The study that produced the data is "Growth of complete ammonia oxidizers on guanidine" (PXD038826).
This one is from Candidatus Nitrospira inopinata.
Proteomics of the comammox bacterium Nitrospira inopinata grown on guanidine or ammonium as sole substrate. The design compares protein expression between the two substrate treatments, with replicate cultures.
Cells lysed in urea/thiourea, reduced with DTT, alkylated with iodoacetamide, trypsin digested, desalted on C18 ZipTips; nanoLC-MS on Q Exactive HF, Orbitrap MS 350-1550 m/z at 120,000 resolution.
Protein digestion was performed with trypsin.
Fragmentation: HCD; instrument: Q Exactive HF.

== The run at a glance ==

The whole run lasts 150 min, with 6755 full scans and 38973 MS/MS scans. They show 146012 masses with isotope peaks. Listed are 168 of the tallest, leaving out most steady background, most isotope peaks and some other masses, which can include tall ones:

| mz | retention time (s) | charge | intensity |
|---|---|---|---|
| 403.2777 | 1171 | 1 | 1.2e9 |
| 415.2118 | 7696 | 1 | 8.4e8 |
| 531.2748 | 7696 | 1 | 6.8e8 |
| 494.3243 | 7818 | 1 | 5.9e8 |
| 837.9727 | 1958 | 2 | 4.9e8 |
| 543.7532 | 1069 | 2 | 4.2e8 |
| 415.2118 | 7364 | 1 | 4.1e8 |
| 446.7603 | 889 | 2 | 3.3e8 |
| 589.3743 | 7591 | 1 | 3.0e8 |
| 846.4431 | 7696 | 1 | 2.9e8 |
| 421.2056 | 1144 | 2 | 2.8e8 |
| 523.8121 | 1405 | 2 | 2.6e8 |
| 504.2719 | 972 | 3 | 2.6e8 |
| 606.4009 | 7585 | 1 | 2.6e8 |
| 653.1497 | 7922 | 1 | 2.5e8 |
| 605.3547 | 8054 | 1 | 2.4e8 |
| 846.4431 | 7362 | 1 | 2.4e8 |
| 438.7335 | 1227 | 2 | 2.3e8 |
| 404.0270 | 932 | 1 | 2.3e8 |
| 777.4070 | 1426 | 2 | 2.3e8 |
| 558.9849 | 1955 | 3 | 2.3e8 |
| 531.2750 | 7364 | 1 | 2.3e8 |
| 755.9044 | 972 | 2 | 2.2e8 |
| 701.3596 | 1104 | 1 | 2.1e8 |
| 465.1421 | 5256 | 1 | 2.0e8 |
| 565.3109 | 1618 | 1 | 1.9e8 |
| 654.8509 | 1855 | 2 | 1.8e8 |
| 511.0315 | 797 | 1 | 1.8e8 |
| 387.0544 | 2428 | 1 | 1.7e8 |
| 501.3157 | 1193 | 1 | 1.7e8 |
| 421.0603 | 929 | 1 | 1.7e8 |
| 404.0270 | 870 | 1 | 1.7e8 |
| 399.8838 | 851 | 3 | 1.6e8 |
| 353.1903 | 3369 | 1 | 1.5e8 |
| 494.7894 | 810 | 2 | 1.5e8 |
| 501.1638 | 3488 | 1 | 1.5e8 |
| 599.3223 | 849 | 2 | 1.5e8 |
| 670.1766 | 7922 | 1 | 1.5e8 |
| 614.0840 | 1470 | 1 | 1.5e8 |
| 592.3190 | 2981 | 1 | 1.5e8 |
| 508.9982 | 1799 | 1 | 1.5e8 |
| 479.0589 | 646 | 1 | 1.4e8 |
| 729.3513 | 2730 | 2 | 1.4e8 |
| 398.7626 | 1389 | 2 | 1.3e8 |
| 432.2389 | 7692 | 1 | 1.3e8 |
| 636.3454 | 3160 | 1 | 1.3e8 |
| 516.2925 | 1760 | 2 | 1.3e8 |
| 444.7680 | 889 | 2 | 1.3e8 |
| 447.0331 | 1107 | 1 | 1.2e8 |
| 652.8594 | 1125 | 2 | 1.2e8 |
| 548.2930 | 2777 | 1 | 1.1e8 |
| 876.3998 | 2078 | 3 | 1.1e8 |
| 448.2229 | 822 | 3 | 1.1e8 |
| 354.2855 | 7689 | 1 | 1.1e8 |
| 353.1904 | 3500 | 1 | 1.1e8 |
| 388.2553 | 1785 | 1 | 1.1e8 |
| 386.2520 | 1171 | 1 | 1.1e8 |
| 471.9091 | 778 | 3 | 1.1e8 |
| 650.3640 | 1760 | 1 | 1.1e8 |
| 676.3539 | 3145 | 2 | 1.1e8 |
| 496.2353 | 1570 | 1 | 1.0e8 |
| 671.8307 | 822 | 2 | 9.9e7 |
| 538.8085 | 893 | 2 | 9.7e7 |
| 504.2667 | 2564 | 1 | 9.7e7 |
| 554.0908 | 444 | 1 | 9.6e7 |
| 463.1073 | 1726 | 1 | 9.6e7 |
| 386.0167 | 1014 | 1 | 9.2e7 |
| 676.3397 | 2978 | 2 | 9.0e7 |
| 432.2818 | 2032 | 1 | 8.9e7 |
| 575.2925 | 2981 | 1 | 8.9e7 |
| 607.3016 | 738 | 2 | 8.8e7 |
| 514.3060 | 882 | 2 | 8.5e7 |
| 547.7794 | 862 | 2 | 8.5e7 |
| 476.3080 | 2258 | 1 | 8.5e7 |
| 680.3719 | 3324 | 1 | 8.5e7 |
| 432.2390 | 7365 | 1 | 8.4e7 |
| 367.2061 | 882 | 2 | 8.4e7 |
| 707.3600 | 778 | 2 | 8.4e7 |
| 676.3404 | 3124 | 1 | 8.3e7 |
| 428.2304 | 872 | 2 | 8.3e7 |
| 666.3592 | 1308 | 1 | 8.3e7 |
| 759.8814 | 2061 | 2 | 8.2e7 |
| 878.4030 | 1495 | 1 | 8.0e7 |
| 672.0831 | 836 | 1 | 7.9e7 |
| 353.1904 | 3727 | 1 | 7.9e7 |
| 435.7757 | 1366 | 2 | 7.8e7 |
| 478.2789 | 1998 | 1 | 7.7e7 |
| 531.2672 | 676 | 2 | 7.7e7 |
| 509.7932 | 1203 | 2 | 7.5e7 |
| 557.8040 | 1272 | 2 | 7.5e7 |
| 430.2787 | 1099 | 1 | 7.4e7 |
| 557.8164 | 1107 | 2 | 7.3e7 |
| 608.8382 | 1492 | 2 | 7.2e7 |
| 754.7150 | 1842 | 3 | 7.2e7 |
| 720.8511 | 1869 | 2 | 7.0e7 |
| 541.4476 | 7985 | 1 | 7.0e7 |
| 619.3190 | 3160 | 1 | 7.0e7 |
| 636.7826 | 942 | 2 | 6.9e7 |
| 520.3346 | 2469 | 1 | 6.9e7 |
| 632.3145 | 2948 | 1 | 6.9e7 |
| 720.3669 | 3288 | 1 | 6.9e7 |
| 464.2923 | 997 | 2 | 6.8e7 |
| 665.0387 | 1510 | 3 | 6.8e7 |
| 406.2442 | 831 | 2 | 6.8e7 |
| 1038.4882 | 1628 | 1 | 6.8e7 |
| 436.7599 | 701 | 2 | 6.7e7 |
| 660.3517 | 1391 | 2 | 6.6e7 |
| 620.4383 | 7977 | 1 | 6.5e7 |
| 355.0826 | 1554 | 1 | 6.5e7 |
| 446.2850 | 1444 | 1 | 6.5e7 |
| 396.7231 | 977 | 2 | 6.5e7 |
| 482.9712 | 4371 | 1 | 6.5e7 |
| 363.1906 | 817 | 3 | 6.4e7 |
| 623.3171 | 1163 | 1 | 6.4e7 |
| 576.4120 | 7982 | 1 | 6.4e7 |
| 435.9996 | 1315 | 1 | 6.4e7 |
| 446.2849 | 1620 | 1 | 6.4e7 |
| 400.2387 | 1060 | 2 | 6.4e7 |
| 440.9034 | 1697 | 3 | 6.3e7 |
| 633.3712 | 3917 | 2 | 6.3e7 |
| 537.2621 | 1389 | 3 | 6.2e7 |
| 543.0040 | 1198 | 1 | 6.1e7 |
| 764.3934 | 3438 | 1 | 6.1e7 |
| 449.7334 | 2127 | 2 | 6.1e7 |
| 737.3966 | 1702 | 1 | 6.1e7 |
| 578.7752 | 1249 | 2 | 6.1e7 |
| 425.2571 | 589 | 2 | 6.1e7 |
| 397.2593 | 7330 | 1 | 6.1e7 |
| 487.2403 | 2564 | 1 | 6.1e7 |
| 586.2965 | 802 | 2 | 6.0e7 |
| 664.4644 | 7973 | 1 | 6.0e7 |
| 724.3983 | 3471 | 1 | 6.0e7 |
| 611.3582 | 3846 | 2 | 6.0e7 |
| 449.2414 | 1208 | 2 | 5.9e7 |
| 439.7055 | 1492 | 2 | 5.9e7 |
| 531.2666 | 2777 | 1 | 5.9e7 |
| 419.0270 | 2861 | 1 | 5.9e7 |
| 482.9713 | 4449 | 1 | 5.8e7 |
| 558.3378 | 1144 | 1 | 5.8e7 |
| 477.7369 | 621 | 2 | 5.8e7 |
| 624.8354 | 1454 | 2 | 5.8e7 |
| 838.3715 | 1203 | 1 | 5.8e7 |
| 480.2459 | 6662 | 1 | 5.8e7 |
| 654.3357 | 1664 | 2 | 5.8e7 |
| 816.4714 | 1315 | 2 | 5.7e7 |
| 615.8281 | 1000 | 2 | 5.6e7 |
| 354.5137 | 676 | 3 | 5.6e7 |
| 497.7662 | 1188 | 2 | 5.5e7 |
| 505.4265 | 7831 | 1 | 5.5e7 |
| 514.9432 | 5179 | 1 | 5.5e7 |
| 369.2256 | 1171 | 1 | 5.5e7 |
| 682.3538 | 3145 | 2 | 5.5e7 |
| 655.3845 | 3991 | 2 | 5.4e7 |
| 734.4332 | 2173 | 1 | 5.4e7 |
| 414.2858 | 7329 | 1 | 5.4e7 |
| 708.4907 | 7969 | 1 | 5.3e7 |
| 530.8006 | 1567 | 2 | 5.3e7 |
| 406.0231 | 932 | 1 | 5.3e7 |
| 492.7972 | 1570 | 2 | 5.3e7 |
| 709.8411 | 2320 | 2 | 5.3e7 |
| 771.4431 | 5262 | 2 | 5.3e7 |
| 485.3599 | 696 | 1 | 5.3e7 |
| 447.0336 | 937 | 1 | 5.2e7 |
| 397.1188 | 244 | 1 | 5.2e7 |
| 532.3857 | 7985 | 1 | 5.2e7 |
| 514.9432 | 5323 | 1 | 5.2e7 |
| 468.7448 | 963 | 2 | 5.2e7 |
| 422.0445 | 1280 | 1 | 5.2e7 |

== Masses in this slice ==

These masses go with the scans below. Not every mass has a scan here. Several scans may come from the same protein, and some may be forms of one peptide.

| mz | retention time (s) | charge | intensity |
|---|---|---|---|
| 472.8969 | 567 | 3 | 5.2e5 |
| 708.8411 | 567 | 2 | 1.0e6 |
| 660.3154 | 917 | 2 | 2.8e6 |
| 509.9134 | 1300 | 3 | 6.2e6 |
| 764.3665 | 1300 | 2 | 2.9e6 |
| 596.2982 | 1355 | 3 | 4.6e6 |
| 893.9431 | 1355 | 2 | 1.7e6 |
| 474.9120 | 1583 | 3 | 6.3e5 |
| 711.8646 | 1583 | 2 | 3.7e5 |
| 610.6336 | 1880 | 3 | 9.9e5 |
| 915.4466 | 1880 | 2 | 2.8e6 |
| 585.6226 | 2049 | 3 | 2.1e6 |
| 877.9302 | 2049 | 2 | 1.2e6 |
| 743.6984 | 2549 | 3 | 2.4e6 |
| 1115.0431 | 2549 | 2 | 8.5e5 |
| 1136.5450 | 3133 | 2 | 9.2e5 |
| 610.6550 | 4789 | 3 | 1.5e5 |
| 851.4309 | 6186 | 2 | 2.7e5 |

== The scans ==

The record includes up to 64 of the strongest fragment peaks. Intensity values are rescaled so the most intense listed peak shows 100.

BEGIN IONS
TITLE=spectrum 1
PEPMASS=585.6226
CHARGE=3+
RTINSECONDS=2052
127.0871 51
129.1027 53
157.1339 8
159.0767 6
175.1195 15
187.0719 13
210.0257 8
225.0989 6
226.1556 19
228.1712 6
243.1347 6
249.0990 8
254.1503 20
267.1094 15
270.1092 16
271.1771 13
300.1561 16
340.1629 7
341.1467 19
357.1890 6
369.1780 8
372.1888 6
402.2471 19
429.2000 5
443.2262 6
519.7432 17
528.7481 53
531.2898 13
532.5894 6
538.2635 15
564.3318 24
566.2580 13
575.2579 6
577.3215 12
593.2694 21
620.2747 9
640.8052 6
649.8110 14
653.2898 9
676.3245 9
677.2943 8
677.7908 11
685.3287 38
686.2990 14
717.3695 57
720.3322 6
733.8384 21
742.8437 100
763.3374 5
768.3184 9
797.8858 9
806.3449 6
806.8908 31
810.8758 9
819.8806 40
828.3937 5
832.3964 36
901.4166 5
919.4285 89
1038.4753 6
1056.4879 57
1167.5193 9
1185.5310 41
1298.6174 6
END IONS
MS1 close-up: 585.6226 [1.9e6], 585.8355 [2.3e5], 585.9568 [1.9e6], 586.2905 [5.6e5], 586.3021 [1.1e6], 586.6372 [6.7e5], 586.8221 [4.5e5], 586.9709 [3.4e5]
Fragment annotation: 402.2471: y3+ +RNL, 531.2898: y4+ +E, 717.3695: y5+ +W, 832.3964: y6+ +D, 919.4285: y7+ +S, 1056.4879: y8+ +H, 528.7481: y8++, 1185.5310: y9+ +E, 593.2694: y9++, 1298.6174: y10+ +I, 649.8110: y10++, 685.3287: y11++ +A, 742.8437: y12++ +D, 828.3937: y13++ +K[+43.0058], 271.1771: b2+ +VK[+43.0058], 519.7432: b9++, 901.4166: y7-H2O+, 1167.5193: y9-H2O+, 640.8052: y10-H2O++, 676.3245: y11-H2O++, 733.8384: y12-H2O++, 819.8806: y13-NH3++, 254.1503: b2-NH3+, 127.0871: b2-H2O++, 369.1780: b3-NH3+, 159.0767: int. DA-CO, 187.0719: int. DA, 225.0989: int. HS, 243.1347: int. IE, 249.0990: int. EH-H2O, 267.1094: int. EH, 300.1561: int. DAI, 429.2000: int. DAIE
Hits:
  VK[+43.0058]DAIEHSDWERNL, 0.90

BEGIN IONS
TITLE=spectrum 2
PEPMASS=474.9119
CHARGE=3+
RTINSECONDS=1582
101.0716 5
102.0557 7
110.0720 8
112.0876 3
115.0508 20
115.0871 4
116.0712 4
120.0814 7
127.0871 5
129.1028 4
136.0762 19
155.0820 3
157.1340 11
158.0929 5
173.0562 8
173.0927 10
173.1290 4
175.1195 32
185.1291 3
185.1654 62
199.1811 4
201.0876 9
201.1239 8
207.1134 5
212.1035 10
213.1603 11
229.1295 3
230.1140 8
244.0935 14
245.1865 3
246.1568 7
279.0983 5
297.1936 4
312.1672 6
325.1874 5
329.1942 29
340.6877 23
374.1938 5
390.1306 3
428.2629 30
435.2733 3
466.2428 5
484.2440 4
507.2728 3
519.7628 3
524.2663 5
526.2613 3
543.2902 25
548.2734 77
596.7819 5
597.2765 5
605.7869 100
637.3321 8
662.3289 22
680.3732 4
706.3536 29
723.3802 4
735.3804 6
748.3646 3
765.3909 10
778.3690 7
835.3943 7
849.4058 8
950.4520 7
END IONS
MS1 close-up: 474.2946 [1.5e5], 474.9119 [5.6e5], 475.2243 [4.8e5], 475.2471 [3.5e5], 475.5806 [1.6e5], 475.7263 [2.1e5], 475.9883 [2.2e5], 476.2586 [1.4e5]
Fragment annotation: 175.1195: y1+ +R, 246.1568: y2+ +A, 524.2663: y4+ +FM, 680.3732: y5+ +R, 340.6877: y5++, 484.2440: y8++ +TAD, 519.7628: y9++ +A, 548.2734: y10++ +G, 605.7869: y11++ +D, 662.3289: y12++ +I, 213.1603: b2+ +VI, 158.0929: y1-NH3+, 229.1295: y2-NH3+, 778.3690: y6-NH3+, 849.4058: y7-NH3+, 950.4520: y8-NH3+, 596.7819: y11-H2O++, 597.2765: y11-NH3++, 185.1654: a2+, 155.0820: int. AT-H2O, 173.0562: int. DG, 173.0927: int. AT, 212.1035: int. GAT-H2O, 230.1140: int. GAT, 244.0935: int. DGA, 112.0876: R-NH3 immonium, 120.0814: F immonium
Hits:
  VIDGATADRFMAR, 0.99

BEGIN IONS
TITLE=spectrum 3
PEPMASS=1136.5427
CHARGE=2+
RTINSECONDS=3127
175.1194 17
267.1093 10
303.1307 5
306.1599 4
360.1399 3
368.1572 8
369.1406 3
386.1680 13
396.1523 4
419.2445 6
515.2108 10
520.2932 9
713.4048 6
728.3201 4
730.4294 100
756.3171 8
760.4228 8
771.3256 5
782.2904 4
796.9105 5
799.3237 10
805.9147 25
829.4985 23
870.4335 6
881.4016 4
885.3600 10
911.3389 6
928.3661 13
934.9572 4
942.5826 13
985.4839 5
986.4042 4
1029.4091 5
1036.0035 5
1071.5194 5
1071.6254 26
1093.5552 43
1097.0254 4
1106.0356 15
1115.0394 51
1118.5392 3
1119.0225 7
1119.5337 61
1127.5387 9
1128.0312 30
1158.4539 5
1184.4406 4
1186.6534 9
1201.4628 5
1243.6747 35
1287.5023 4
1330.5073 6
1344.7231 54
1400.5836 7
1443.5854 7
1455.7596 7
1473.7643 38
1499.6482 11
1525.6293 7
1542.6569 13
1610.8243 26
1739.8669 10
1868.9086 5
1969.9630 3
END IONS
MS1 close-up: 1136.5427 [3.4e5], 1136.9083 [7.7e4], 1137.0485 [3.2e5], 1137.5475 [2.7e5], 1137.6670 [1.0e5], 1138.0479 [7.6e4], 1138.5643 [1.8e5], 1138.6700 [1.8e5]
Fragment annotation: 175.1194: y1+ +R, 306.1599: y2+ +M, 419.2445: y3+ +L, 520.2932: y4+ +T, 730.4294: y6+ +PL, 829.4985: y7+ +V, 942.5826: y8+ +I, 1071.6254: y9+ +E, 1186.6534: y10+ +D, 1243.6747: y11+ +G, 1344.7231: y12+ +T, 1473.7643: y13+ +E, 1610.8243: y14+ +H, 805.9147: y14++, 1739.8669: y15+ +E, 870.4335: y15++, 1868.9086: y16+ +E, 934.9572: y16++, 1969.9630: y17+ +T, 985.4839: y17++, 1036.0035: y18++ +T, 1071.5194: y19++ +A, 303.1307: b3+ +[+43.0058]-SAT, 799.3237: b7+, 928.3661: b8+ +E, 1029.4091: b9+ +T, 1201.4628: b11+ +GD, 1330.5073: b12+ +E, 1443.5854: b13+ +I, 1542.6569: b14+ +V, 713.4048: y6-NH3+, 1455.7596: y13-H2O+, 796.9105: y14-H2O++, 386.1680: b4-H2O+, 515.2108: b5-H2O+, 771.3256: a7+, 1127.5387: prec-H2O++, 1128.0312: prec-NH3++, 267.1093: int. EH, 360.1399: int. TEE, 368.1572: int. HET, 396.1523: int. EEH
Hits:
  [+43.0058]-SATTEEHETGDEIVPLTLMR, 0.60

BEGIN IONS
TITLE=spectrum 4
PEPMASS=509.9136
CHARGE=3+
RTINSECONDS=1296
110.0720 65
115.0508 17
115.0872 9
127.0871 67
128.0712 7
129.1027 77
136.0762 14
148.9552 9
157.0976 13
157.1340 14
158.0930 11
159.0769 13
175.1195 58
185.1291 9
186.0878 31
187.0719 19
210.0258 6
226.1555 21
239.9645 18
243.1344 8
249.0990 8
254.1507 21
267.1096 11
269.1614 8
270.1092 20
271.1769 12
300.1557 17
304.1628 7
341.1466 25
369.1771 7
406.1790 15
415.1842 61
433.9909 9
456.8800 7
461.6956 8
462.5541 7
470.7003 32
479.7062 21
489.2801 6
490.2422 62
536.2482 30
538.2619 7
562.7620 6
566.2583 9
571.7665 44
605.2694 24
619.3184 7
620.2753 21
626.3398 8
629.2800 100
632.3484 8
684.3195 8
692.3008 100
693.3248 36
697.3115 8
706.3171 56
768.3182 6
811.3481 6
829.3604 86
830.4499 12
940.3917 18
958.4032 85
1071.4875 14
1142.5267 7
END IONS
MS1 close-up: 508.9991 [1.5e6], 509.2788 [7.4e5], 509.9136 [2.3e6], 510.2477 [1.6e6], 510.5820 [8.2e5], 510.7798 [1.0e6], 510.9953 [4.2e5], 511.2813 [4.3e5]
Relative to scan 1, this peptide measures about 227.13 Da lighter. Shared peaks include scan 1's b2+. Moved by the same mass: scan 1's y3+ to 175.1195 (y1+ here), y4+ to 304.1628 (y2+ here), y5+ to 490.2422 (y3+ here), y6+ to 605.2694 (y4+ here), y7+ to 692.3008 (y5+ here).
Fragment annotation: 175.1195: y1+ +R, 304.1628: y2+ +E, 490.2422: y3+ +W, 605.2694: y4+ +D, 692.3008: y5+ +S, 829.3604: y6+ +H, 415.1842: y6++, 958.4032: y7+ +E, 479.7062: y7++, 1071.4875: y8+ +I, 536.2482: y8++, 1142.5267: y9+ +A, 571.7665: y9++, 629.2800: y10++ +D, 271.1769: b2+ +VK[+43.0058], 158.0930: y1-NH3+, 811.3481: y6-H2O+, 406.1790: y6-H2O++, 940.3917: y7-H2O+, 470.7003: y7-H2O++, 562.7620: y9-H2O++, 620.2753: y10-H2O++, 706.3171: y11-NH3++, 254.1507: b2-NH3+, 127.0871: b2-H2O++, 369.1771: b3-NH3+, 157.1340: int. AI-CO, 159.0769: int. DA-CO, 185.1291: int. AI, 187.0719: int. DA, 243.1344: int. IE, 249.0990: int. EH-H2O, 267.1096: int. EH, 300.1557: int. DAI, 110.0720: H immonium
Hits:
  VK[+43.0058]DAIEHSDWER, 0.65
  [+43.0058]-VKDAIEHSDWER, 0.25

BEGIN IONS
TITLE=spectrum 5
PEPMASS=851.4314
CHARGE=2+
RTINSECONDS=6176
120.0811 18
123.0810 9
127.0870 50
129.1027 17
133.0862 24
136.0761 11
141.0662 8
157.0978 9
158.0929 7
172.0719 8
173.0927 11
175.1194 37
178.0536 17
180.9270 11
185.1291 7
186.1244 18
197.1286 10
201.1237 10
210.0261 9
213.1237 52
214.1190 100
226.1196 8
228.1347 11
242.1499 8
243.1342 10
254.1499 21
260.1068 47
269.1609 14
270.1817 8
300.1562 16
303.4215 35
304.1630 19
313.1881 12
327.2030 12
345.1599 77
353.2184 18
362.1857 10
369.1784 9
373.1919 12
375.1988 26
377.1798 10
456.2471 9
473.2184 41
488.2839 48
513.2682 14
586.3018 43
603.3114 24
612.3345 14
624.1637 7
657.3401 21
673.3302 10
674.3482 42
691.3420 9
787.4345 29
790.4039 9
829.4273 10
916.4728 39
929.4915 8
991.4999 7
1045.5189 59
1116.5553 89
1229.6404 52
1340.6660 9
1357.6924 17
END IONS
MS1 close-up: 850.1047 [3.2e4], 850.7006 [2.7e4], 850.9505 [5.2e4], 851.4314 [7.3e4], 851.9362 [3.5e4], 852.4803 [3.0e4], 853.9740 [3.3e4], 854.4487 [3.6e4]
Fragment annotation: 175.1194: y1+ +R, 304.1630: y2+ +E, 375.1988: y3+ +A, 488.2839: y4+ +L, 603.3114: y5+ +D, 674.3482: y6+ +A, 787.4345: y7+ +I, 916.4728: y8+ +E, 1045.5189: y9+ +E, 1116.5553: y10+ +A, 1229.6404: y11+ +L, 1357.6924: y12+ +Q, 214.1190: b2+ +[+43.0058]-GL, 345.1599: b3+ +M, 473.2184: b4+ +Q, 586.3018: b5+ +L, 657.3401: b6+ +A, 158.0929: y1-NH3+, 1340.6660: y12-NH3+, 186.1244: a2+, 185.1291: int. LA, 242.1499: int. QL, 243.1342: int. EI, 260.1068: int. MQ, 300.1562: int. IAD, 313.1881: int. QLA, 373.1919: int. LMQ
Hits:
  [+43.0058]-GLMQLAEEIADLAER, 0.90

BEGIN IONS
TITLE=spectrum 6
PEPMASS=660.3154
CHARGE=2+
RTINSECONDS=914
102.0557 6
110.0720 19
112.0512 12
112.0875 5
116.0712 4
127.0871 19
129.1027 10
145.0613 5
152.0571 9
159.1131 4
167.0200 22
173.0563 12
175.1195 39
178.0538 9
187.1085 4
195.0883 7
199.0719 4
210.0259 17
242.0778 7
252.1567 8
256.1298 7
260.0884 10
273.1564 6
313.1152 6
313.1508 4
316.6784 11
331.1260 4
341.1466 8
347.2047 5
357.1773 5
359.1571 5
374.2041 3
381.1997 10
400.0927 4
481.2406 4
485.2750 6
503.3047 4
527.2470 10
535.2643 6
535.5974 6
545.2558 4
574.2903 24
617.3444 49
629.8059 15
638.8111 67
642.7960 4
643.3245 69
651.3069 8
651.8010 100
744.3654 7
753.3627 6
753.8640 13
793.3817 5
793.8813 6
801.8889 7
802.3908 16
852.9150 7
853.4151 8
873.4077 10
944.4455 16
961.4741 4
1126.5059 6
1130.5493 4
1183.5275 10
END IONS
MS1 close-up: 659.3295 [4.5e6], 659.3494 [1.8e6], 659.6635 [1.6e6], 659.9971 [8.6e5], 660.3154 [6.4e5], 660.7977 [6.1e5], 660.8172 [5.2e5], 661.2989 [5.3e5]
Fragment annotation: 175.1195: y1+ +R, 347.2047: y3+ +AT, 503.3047: y4+ +R, 316.6784: y5++ +E, 381.1997: y6++ +E, 961.4741: y8+ +AE, 481.2406: y8++, 574.2903: y10++ +SV, 173.0563: b1+ +[+43.0058]-E, 260.0884: b2+ +S, 359.1571: b3+ +V, 744.3654: y6-NH3+, 873.4077: y7-NH3+, 944.4455: y8-NH3+, 1130.5493: y10-NH3+, 242.0778: b2-H2O+, 341.1466: b3-H2O+, 145.0613: a1+, 651.3069: prec-H2O++, 651.8010: prec-NH3++, 102.0557: E immonium, 112.0875: R-NH3 immonium
Hits:
  [+43.0058]-ESVAEEERATR, 0.85

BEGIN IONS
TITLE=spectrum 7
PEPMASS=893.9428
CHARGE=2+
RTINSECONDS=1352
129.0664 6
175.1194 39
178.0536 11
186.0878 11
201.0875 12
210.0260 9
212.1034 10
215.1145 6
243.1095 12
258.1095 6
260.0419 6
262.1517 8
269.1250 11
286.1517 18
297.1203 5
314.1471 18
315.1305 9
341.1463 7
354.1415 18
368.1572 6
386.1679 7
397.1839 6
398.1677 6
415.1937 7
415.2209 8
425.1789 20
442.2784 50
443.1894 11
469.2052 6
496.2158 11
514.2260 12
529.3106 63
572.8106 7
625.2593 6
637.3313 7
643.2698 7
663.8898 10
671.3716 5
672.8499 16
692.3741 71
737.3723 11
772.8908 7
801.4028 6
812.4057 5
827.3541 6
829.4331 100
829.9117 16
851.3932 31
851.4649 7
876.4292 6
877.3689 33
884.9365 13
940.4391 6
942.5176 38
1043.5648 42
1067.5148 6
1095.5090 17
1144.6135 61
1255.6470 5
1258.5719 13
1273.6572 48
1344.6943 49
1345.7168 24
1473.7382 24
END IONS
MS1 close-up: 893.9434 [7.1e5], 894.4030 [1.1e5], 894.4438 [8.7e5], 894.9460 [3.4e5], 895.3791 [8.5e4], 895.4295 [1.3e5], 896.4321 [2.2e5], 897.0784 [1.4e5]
Fragment annotation: 175.1194: y1+ +R, 442.2784: y4+ +PAV, 529.3106: y5+ +S, 692.3741: y6+ +Y, 829.4331: y7+ +H, 942.5176: y8+ +L, 1043.5648: y9+ +T, 1144.6135: y10+ +T, 572.8106: y10++, 1273.6572: y11+ +E, 637.3313: y11++, 1344.6943: y12+ +A, 672.8499: y12++, 1473.7382: y13+ +E, 737.3723: y13++, 772.8908: y14++ +A, 801.4028: y15++ +G, 829.9117: y16++ +G, 129.0664: b2+ +GA, 186.0878: b3+ +G, 243.1095: b4+ +G, 314.1471: b5+ +A, 443.1894: b6+ +E, 514.2260: b7+ +A, 643.2698: b8+ +E, 1095.5090: b12+, 1258.5719: b13+ +Y, 812.4057: y7-NH3+, 1255.6470: y11-H2O+, 425.1789: b6-H2O+, 496.2158: b7-H2O+, 625.2593: b8-H2O+, 827.3541: b10-H2O+, 940.4391: b11-H2O+, 215.1145: a4+, 286.1517: a5+, 415.1937: a6+, 1067.5148: a12+, 884.9365: prec-H2O++, 201.0875: int. AE, 258.1095: int. GAE, 315.1305: int. GGAE
Hits:
  GAGGAEAETTLHYSPAVR, 0.99

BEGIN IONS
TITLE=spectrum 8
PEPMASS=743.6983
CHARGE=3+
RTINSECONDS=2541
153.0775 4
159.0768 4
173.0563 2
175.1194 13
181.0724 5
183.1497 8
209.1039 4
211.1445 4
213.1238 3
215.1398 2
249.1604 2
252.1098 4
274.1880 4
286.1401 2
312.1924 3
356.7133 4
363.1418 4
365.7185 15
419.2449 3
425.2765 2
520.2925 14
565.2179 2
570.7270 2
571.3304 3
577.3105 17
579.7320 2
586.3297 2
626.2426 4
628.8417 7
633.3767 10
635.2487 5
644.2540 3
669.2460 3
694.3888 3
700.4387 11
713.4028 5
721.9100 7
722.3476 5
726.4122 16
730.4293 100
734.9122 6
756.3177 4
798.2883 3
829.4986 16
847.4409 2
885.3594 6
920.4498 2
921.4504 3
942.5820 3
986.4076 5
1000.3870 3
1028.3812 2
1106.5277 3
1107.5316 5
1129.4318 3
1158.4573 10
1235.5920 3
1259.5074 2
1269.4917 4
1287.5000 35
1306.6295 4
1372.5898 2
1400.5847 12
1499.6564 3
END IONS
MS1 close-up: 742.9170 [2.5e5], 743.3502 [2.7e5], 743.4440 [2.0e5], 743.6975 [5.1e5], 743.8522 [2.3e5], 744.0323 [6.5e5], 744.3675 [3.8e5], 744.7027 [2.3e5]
Fragment annotation: 175.1194: y1+ +R, 419.2449: y3+ +LM, 520.2925: y4+ +T, 633.3767: y5+ +L, 730.4293: y6+ +P, 365.7185: y6++, 829.4986: y7+ +V, 942.5820: y8+ +I, 159.0768: b2+ +SA, 756.3177: b7+, 885.3594: b8+ +E, 986.4076: b9+ +T, 1158.4573: b11+ +GD, 579.7320: b11++, 1287.5000: b12+ +E, 644.2540: b12++, 1400.5847: b13+ +I, 1499.6564: b14+ +V, 713.4028: y6-NH3+, 356.7133: y6-H2O++, 570.7270: b11-H2O++, 1269.4917: b12-H2O+, 635.2487: b12-H2O++, 1259.5074: a12+, 1372.5898: a13+, 173.0563: int. GD, 183.1497: int. PL-CO, 211.1445: int. PL, 215.1398: int. LT, 312.1924: int. PLT, 425.2765: int. PLTL
Hits:
  SATTEEHETGDEIVPLTLMR, 0.99

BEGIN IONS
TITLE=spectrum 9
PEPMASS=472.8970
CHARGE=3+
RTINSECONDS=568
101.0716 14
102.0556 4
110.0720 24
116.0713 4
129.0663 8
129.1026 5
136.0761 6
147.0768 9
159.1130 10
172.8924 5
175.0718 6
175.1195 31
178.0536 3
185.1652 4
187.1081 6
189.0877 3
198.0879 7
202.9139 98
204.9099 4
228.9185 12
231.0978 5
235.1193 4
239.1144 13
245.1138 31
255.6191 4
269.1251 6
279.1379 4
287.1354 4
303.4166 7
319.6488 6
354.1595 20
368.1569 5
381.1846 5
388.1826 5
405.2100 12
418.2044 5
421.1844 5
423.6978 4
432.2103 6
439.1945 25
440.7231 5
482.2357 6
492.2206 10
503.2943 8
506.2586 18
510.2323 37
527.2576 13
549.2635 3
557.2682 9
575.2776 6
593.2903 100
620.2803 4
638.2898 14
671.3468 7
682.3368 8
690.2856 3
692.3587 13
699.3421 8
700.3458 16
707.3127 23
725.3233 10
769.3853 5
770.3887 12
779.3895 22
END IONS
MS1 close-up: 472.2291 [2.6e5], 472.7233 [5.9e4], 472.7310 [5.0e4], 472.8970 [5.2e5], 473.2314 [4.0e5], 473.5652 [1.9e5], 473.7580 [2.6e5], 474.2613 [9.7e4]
Fragment annotation: 175.1195: y1+ +R, 405.2100: y3+ +TE, 506.2586: y4+ +T, 593.2903: y5+ +S, 692.3587: y6+ +V, 779.3895: y7+ +S, 239.1144: b2+ +HT, 368.1569: b3+ +E, 439.1945: b4+ +A, 510.2323: b5+ +A, 255.6191: b5++, 638.2898: b6+ +Q, 319.6488: b6++, 725.3233: b7+ +S, 557.2682: b11++, 287.1354: y2-NH3+, 388.1826: y3-NH3+, 575.2776: y5-H2O+, 421.1844: b4-H2O+, 492.2206: b5-H2O+, 620.2803: b6-H2O+, 707.3127: b7-H2O+, 354.1595: b7-H2O++, 482.2357: a5+, 159.1130: int. SV-CO, 187.1081: int. SV, 189.0877: int. ST, 231.0978: int. TE, 101.0716: Q immonium, 102.0556: E immonium, 110.0720: H immonium
Hits:
  HTEAAQSVSTTER, 0.99

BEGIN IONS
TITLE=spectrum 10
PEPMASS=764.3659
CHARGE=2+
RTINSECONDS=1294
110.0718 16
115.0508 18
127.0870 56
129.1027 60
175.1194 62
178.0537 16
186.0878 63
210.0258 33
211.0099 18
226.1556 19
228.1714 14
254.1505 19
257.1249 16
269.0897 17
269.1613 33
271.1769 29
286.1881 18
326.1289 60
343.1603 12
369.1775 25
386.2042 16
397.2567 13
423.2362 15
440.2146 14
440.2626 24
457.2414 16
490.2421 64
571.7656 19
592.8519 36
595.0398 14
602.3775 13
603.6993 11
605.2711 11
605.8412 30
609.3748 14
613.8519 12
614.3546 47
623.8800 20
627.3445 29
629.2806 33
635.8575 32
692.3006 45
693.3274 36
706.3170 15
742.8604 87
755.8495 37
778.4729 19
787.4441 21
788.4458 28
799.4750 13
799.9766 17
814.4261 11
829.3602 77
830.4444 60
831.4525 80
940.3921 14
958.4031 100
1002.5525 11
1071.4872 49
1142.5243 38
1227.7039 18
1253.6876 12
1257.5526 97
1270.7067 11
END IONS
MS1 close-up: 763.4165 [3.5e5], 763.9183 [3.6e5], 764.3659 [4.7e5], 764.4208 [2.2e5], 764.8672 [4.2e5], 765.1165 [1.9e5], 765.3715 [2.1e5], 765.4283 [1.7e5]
Relative to scan 1, the neutral mass is about 227.13 Da lighter. The peaks in common include that scan's b2+. Moved by the same mass: that scan's y3+ to 175.1194 (y1+ here), y5+ to 490.2421 (y3+ here), y6+ to 605.2711 (y4+ here), y7+ to 692.3006 (y5+ here), y8+ to 829.3602 (y6+ here).
Fragment annotation: 175.1194: y1+ +R, 490.2421: y3+ +WE, 605.2711: y4+ +D, 692.3006: y5+ +S, 829.3602: y6+ +H, 958.4031: y7+ +E, 1071.4872: y8+ +I, 1142.5243: y9+ +A, 571.7656: y9++, 1257.5526: y10+ +D, 629.2806: y10++, 693.3274: y11++ +K, 271.1769: b2+ +[+43.0058]-VK, 386.2042: b3+ +D, 457.2414: b4+ +A, 940.3921: y7-H2O+, 254.1505: b2-NH3+, 369.1775: b3-NH3+, 440.2146: b4-NH3+, 755.8495: prec-NH3++, 110.0718: H immonium
Hits:
  [+43.0058]-VKDAIEHSDWER, 0.75
  VK[+43.0058]DAIEHSDWER, 0.15

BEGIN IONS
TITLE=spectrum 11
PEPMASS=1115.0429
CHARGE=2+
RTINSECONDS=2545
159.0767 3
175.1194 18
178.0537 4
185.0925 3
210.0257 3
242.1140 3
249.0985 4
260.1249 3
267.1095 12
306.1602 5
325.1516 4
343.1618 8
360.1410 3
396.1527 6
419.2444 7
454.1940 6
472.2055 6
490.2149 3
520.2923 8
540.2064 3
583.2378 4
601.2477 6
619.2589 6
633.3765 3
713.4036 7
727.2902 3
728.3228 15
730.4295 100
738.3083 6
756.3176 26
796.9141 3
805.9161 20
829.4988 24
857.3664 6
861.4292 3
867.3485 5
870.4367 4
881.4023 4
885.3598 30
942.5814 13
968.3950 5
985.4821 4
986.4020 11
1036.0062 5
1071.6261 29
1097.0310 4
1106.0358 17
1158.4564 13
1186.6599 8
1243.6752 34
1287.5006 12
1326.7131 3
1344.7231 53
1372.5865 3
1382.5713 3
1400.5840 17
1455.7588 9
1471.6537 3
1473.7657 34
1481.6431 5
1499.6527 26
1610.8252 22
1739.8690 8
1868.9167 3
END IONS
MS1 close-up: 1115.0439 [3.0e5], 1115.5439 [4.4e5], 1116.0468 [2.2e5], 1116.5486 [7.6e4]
Same neutral mass as scan 8, at another charge and at about the same time. Shared peaks include that scan's b14+, y1+, y3+, y4+, y5+, y6+, y7+ and y8+.
Fragment annotation: 175.1194: y1+ +R, 306.1602: y2+ +M, 419.2444: y3+ +L, 520.2923: y4+ +T, 633.3765: y5+ +L, 730.4295: y6+ +P, 829.4988: y7+ +V, 942.5814: y8+ +I, 1071.6261: y9+ +E, 1186.6599: y10+ +D, 1243.6752: y11+ +G, 1344.7231: y12+ +T, 1473.7657: y13+ +E, 1610.8252: y14+ +H, 805.9161: y14++, 1739.8690: y15+ +E, 870.4367: y15++, 1868.9167: y16+ +E, 985.4821: y17++ +T, 1036.0062: y18++ +T, 159.0767: b2+ +SA, 260.1249: b3+ +T, 490.2149: b5+ +TE, 619.2589: b6+ +E, 756.3176: b7+ +H, 885.3598: b8+ +E, 986.4020: b9+ +T, 1158.4564: b11+ +GD, 1287.5006: b12+ +E, 1400.5840: b13+ +I, 1499.6527: b14+ +V, 713.4036: y6-NH3+, 1326.7131: y12-H2O+, 1455.7588: y13-H2O+, 796.9141: y14-H2O++, 861.4292: y15-H2O++, 242.1140: b3-H2O+, 343.1618: b4-H2O+, 472.2055: b5-H2O+, 601.2477: b6-H2O+, 738.3083: b7-H2O+, 867.3485: b8-H2O+, 968.3950: b9-H2O+, 1382.5713: b13-H2O+, 1481.6431: b14-H2O+, 728.3228: a7+, 857.3664: a8+, 1372.5865: a13+, 1471.6537: a14+, 1106.0358: prec-H2O++, 249.0985: int. EH-H2O, 267.1095: int. EH, 360.1410: int. TEE, 396.1527: int. EEH
Hits:
  SATTEEHETGDEIVPLTLMR, 0.99

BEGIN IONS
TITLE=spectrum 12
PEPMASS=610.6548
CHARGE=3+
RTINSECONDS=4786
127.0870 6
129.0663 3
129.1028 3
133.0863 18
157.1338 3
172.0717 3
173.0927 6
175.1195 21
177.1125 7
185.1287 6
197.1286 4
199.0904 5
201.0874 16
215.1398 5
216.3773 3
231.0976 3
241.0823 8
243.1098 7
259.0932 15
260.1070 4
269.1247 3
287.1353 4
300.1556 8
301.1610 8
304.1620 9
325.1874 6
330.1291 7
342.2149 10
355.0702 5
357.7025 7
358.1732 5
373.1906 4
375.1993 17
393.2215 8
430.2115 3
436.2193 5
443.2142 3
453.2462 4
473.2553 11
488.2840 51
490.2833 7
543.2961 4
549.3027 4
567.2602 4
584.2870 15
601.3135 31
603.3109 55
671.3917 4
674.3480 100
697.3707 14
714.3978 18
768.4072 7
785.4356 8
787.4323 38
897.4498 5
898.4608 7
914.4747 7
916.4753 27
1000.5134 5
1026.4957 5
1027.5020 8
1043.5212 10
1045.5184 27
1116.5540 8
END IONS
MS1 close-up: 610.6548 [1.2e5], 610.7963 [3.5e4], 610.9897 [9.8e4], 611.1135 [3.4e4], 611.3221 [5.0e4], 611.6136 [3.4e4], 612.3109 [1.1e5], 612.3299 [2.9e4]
Relative to scan 5, the neutral mass is about 128.09 Da heavier. The peaks in common include that scan's y3+, y4+, y5+, y6+, y7+, y8+, y9+ and y10+. Moved by the same mass: scan 5's b2+ to 342.2149 (b3+ here), b3+ to 473.2553 (b4+ here), b4+ to 601.3135 (b5+ here), b5+ to 714.3978 (b6+ here), b6+ to 785.4356 (b7+ here).
Fragment annotation: 175.1195: y1+ +R, 304.1620: y2+ +E, 375.1993: y3+ +A, 488.2840: y4+ +L, 603.3109: y5+ +D, 674.3480: y6+ +A, 787.4323: y7+ +I, 916.4753: y8+ +E, 1045.5184: y9+ +E, 1116.5540: y10+ +A, 342.2149: b3+ +[+43.0058]-KGL, 473.2553: b4+ +M, 601.3135: b5+ +Q, 301.1610: b5++, 714.3978: b6+ +L, 357.7025: b6++, 785.4356: b7+ +A, 393.2215: b7++, 914.4747: b8+ +E, 1043.5212: b9+ +E, 287.1353: y2-NH3+, 358.1732: y3-NH3+, 898.4608: y8-H2O+, 1027.5020: y9-H2O+, 325.1874: b3-NH3+, 584.2870: b5-NH3+, 697.3707: b6-NH3+, 768.4072: b7-NH3+, 897.4498: b8-NH3+, 1026.4957: b9-NH3+, 157.1338: int. LA-CO, 173.0927: int. AE-CO, 185.1287: int. LA, 201.0874: int. AE, 231.0976: int. EE-CO, 241.0823: int. EE-H2O, 259.0932: int. EE, 260.1070: int. MQ, 300.1556: int. IAD, 330.1291: int. AEE, 373.1906: int. LMQ, 430.2115: int. GLMQ, 443.2142: int. LAEE
Hits:
  [+43.0058]-KGLMQLAEEIADLAER, 0.85

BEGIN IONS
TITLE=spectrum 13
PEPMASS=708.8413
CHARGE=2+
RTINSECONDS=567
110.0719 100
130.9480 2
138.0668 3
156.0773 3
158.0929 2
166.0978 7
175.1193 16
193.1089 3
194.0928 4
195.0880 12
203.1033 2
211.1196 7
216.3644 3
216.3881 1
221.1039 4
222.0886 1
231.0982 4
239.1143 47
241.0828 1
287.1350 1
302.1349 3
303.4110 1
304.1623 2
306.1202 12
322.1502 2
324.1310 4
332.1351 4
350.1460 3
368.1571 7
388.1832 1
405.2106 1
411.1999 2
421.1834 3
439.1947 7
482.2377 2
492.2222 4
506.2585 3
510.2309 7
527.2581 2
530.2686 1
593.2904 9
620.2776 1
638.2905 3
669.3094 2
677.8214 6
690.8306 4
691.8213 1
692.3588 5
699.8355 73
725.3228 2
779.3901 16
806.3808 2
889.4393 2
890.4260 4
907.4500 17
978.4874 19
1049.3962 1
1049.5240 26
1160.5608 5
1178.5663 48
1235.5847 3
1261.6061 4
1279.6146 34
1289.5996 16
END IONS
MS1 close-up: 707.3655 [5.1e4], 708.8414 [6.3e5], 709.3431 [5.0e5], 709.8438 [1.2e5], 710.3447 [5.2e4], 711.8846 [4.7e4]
The same neutral mass as scan 9, in a different charge state and at about the same time. Shared peaks include scan 9's b6+, b7+, y1+, y3+, y4+, y5+, y6+ and y7+.
Fragment annotation: 175.1193: y1+ +R, 304.1623: y2+ +E, 405.2106: y3+ +T, 506.2585: y4+ +T, 593.2904: y5+ +S, 692.3588: y6+ +V, 779.3901: y7+ +S, 907.4500: y8+ +Q, 978.4874: y9+ +A, 1049.5240: y10+ +A, 1178.5663: y11+ +E, 1279.6146: y12+ +T, 239.1143: b2+ +HT, 368.1571: b3+ +E, 439.1947: b4+ +A, 510.2309: b5+ +A, 638.2905: b6+ +Q, 725.3228: b7+ +S, 158.0929: y1-NH3+, 287.1350: y2-NH3+, 388.1832: y3-NH3+, 889.4393: y8-H2O+, 890.4260: y8-NH3+, 1160.5608: y11-H2O+, 1261.6061: y12-H2O+, 221.1039: b2-H2O+, 350.1460: b3-H2O+, 421.1834: b4-H2O+, 492.2222: b5-H2O+, 620.2776: b6-H2O+, 806.3808: b8-H2O+, 211.1196: a2+, 411.1999: a4+, 482.2377: a5+, 699.8355: prec-H2O++, 203.1033: int. TT, 231.0982: int. TE, 302.1349: int. TEA, 110.0719: H immonium
Hits:
  HTEAAQSVSTTER, 0.99

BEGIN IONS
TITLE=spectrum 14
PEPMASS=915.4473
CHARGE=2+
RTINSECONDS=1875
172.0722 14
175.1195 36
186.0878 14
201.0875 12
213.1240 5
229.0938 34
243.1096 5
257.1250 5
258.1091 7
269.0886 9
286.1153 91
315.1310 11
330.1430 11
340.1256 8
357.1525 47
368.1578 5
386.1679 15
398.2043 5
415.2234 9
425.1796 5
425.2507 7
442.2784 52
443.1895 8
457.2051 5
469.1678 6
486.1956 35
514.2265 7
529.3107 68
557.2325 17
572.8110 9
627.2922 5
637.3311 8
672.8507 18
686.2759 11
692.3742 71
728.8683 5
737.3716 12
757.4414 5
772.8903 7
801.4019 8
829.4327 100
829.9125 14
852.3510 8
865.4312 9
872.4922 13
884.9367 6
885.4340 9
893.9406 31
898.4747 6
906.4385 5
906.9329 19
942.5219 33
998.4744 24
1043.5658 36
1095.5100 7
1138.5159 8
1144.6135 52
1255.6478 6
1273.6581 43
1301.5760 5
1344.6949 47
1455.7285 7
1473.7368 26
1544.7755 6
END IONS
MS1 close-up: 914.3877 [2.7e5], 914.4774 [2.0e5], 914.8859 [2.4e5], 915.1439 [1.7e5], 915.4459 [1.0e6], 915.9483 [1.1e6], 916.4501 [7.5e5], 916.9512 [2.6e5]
Against scan 7, this peptide measures about 43.01 Da heavier. The peaks in common include scan 7's y11++, y12+, y12++, y13+, y13++, y14++, y15++ and y16++. Moved by the same mass: that scan's b2+ to 172.0722, b3+ to 229.0938, b4+ to 286.1153, b5+ to 357.1525, b6+ to 486.1956.
Fragment annotation: 175.1195: y1+ +R, 442.2784: y4+ +PAV, 529.3107: y5+ +S, 692.3742: y6+ +Y, 829.4327: y7+ +H, 942.5219: y8+ +L, 1043.5658: y9+ +T, 1144.6135: y10+ +T, 572.8110: y10++, 1273.6581: y11+ +E, 637.3311: y11++, 1344.6949: y12+ +A, 672.8507: y12++, 1473.7368: y13+ +E, 737.3716: y13++, 1544.7755: y14+ +A, 772.8903: y14++, 801.4019: y15++ +G, 829.9125: y16++ +G, 865.4312: y17++ +A, 172.0722: b2+ +[+43.0058]-GA, 229.0938: b3+ +G, 286.1153: b4+ +G, 357.1525: b5+ +A, 486.1956: b6+ +E, 557.2325: b7+ +A, 686.2759: b8+ +E, 1138.5159: b12+, 1301.5760: b13+ +Y, 425.2507: y4-NH3+, 1255.6478: y11-H2O+, 1455.7285: y13-H2O+, 906.4385: prec-H2O++, 906.9329: prec-NH3++, 186.0878: int. AGG, 201.0875: int. AE, 257.1250: int. AGGA, 258.1091: int. GAE, 315.1310: int. GGAE
Hits:
  [+43.0058]-GAGGAEAETTLHYSPAVR, 0.90

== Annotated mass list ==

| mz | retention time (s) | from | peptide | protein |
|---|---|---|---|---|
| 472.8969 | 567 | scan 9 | HTEAAQSVSTTER | Dihydrolipoamide acetyltransferase component of pyruvate dehydrogenase complex (A0A0S4KWC8) |
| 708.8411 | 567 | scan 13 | HTEAAQSVSTTER | Dihydrolipoamide acetyltransferase component of pyruvate dehydrogenase complex (A0A0S4KWC8) |
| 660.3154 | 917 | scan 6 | [+43.0058]-ESVAEEERATR | Dihydrolipoamide acetyltransferase component of pyruvate dehydrogenase complex (A0A0S4KWC8) |
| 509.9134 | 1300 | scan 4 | VK[+43.0058]DAIEHSDWER (site uncertain) | Dihydrolipoamide acetyltransferase component of pyruvate dehydrogenase complex (A0A0S4KWC8) |
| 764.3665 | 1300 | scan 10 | [+43.0058]-VKDAIEHSDWER (site uncertain) | Dihydrolipoamide acetyltransferase component of pyruvate dehydrogenase complex (A0A0S4KWC8) |
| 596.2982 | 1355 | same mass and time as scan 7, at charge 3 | GAGGAEAETTLHYSPAVR | Dihydrolipoamide acetyltransferase component of pyruvate dehydrogenase complex (A0A0S4KWC8) |
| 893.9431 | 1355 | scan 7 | GAGGAEAETTLHYSPAVR | Dihydrolipoamide acetyltransferase component of pyruvate dehydrogenase complex (A0A0S4KWC8) |
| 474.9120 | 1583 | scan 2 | VIDGATADRFMAR | Dihydrolipoamide acetyltransferase component of pyruvate dehydrogenase complex (A0A0S4KWC8) |
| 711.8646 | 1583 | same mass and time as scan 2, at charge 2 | VIDGATADRFMAR | Dihydrolipoamide acetyltransferase component of pyruvate dehydrogenase complex (A0A0S4KWC8) |
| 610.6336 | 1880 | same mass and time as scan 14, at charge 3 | [+43.0058]-GAGGAEAETTLHYSPAVR | Dihydrolipoamide acetyltransferase component of pyruvate dehydrogenase complex (A0A0S4KWC8) |
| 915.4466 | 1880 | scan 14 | [+43.0058]-GAGGAEAETTLHYSPAVR | Dihydrolipoamide acetyltransferase component of pyruvate dehydrogenase complex (A0A0S4KWC8) |
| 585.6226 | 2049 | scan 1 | VK[+43.0058]DAIEHSDWERNL | Dihydrolipoamide acetyltransferase component of pyruvate dehydrogenase complex (A0A0S4KWC8) |
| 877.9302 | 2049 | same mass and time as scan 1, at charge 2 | VK[+43.0058]DAIEHSDWERNL | Dihydrolipoamide acetyltransferase component of pyruvate dehydrogenase complex (A0A0S4KWC8) |
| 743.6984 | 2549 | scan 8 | SATTEEHETGDEIVPLTLMR | Dihydrolipoamide acetyltransferase component of pyruvate dehydrogenase complex (A0A0S4KWC8) |
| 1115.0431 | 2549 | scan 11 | SATTEEHETGDEIVPLTLMR | Dihydrolipoamide acetyltransferase component of pyruvate dehydrogenase complex (A0A0S4KWC8) |
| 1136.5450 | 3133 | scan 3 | [+43.0058]-SATTEEHETGDEIVPLTLMR (uncertain) | Dihydrolipoamide acetyltransferase component of pyruvate dehydrogenase complex (A0A0S4KWC8), if the peptide is right |
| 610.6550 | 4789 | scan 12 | [+43.0058]-KGLMQLAEEIADLAER | Dihydrolipoamide acetyltransferase component of pyruvate dehydrogenase complex (A0A0S4KWC8) |
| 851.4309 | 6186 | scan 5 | [+43.0058]-GLMQLAEEIADLAER | Dihydrolipoamide acetyltransferase component of pyruvate dehydrogenase complex (A0A0S4KWC8) |

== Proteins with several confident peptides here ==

- Scans 1, 2, 4, 5, 6, 7, 8, 9, 10, 11, 12, 13 and 14: 9 peptides of Dihydrolipoamide acetyltransferase component of pyruvate dehydrogenase complex (NITINOP_0947, A0A0S4KWC8, Candidatus Nitrospira). These scans cover residues 97-125, 160-192, 287-302 and 375-401 of its 401 residues. Scan 3 may belong here too.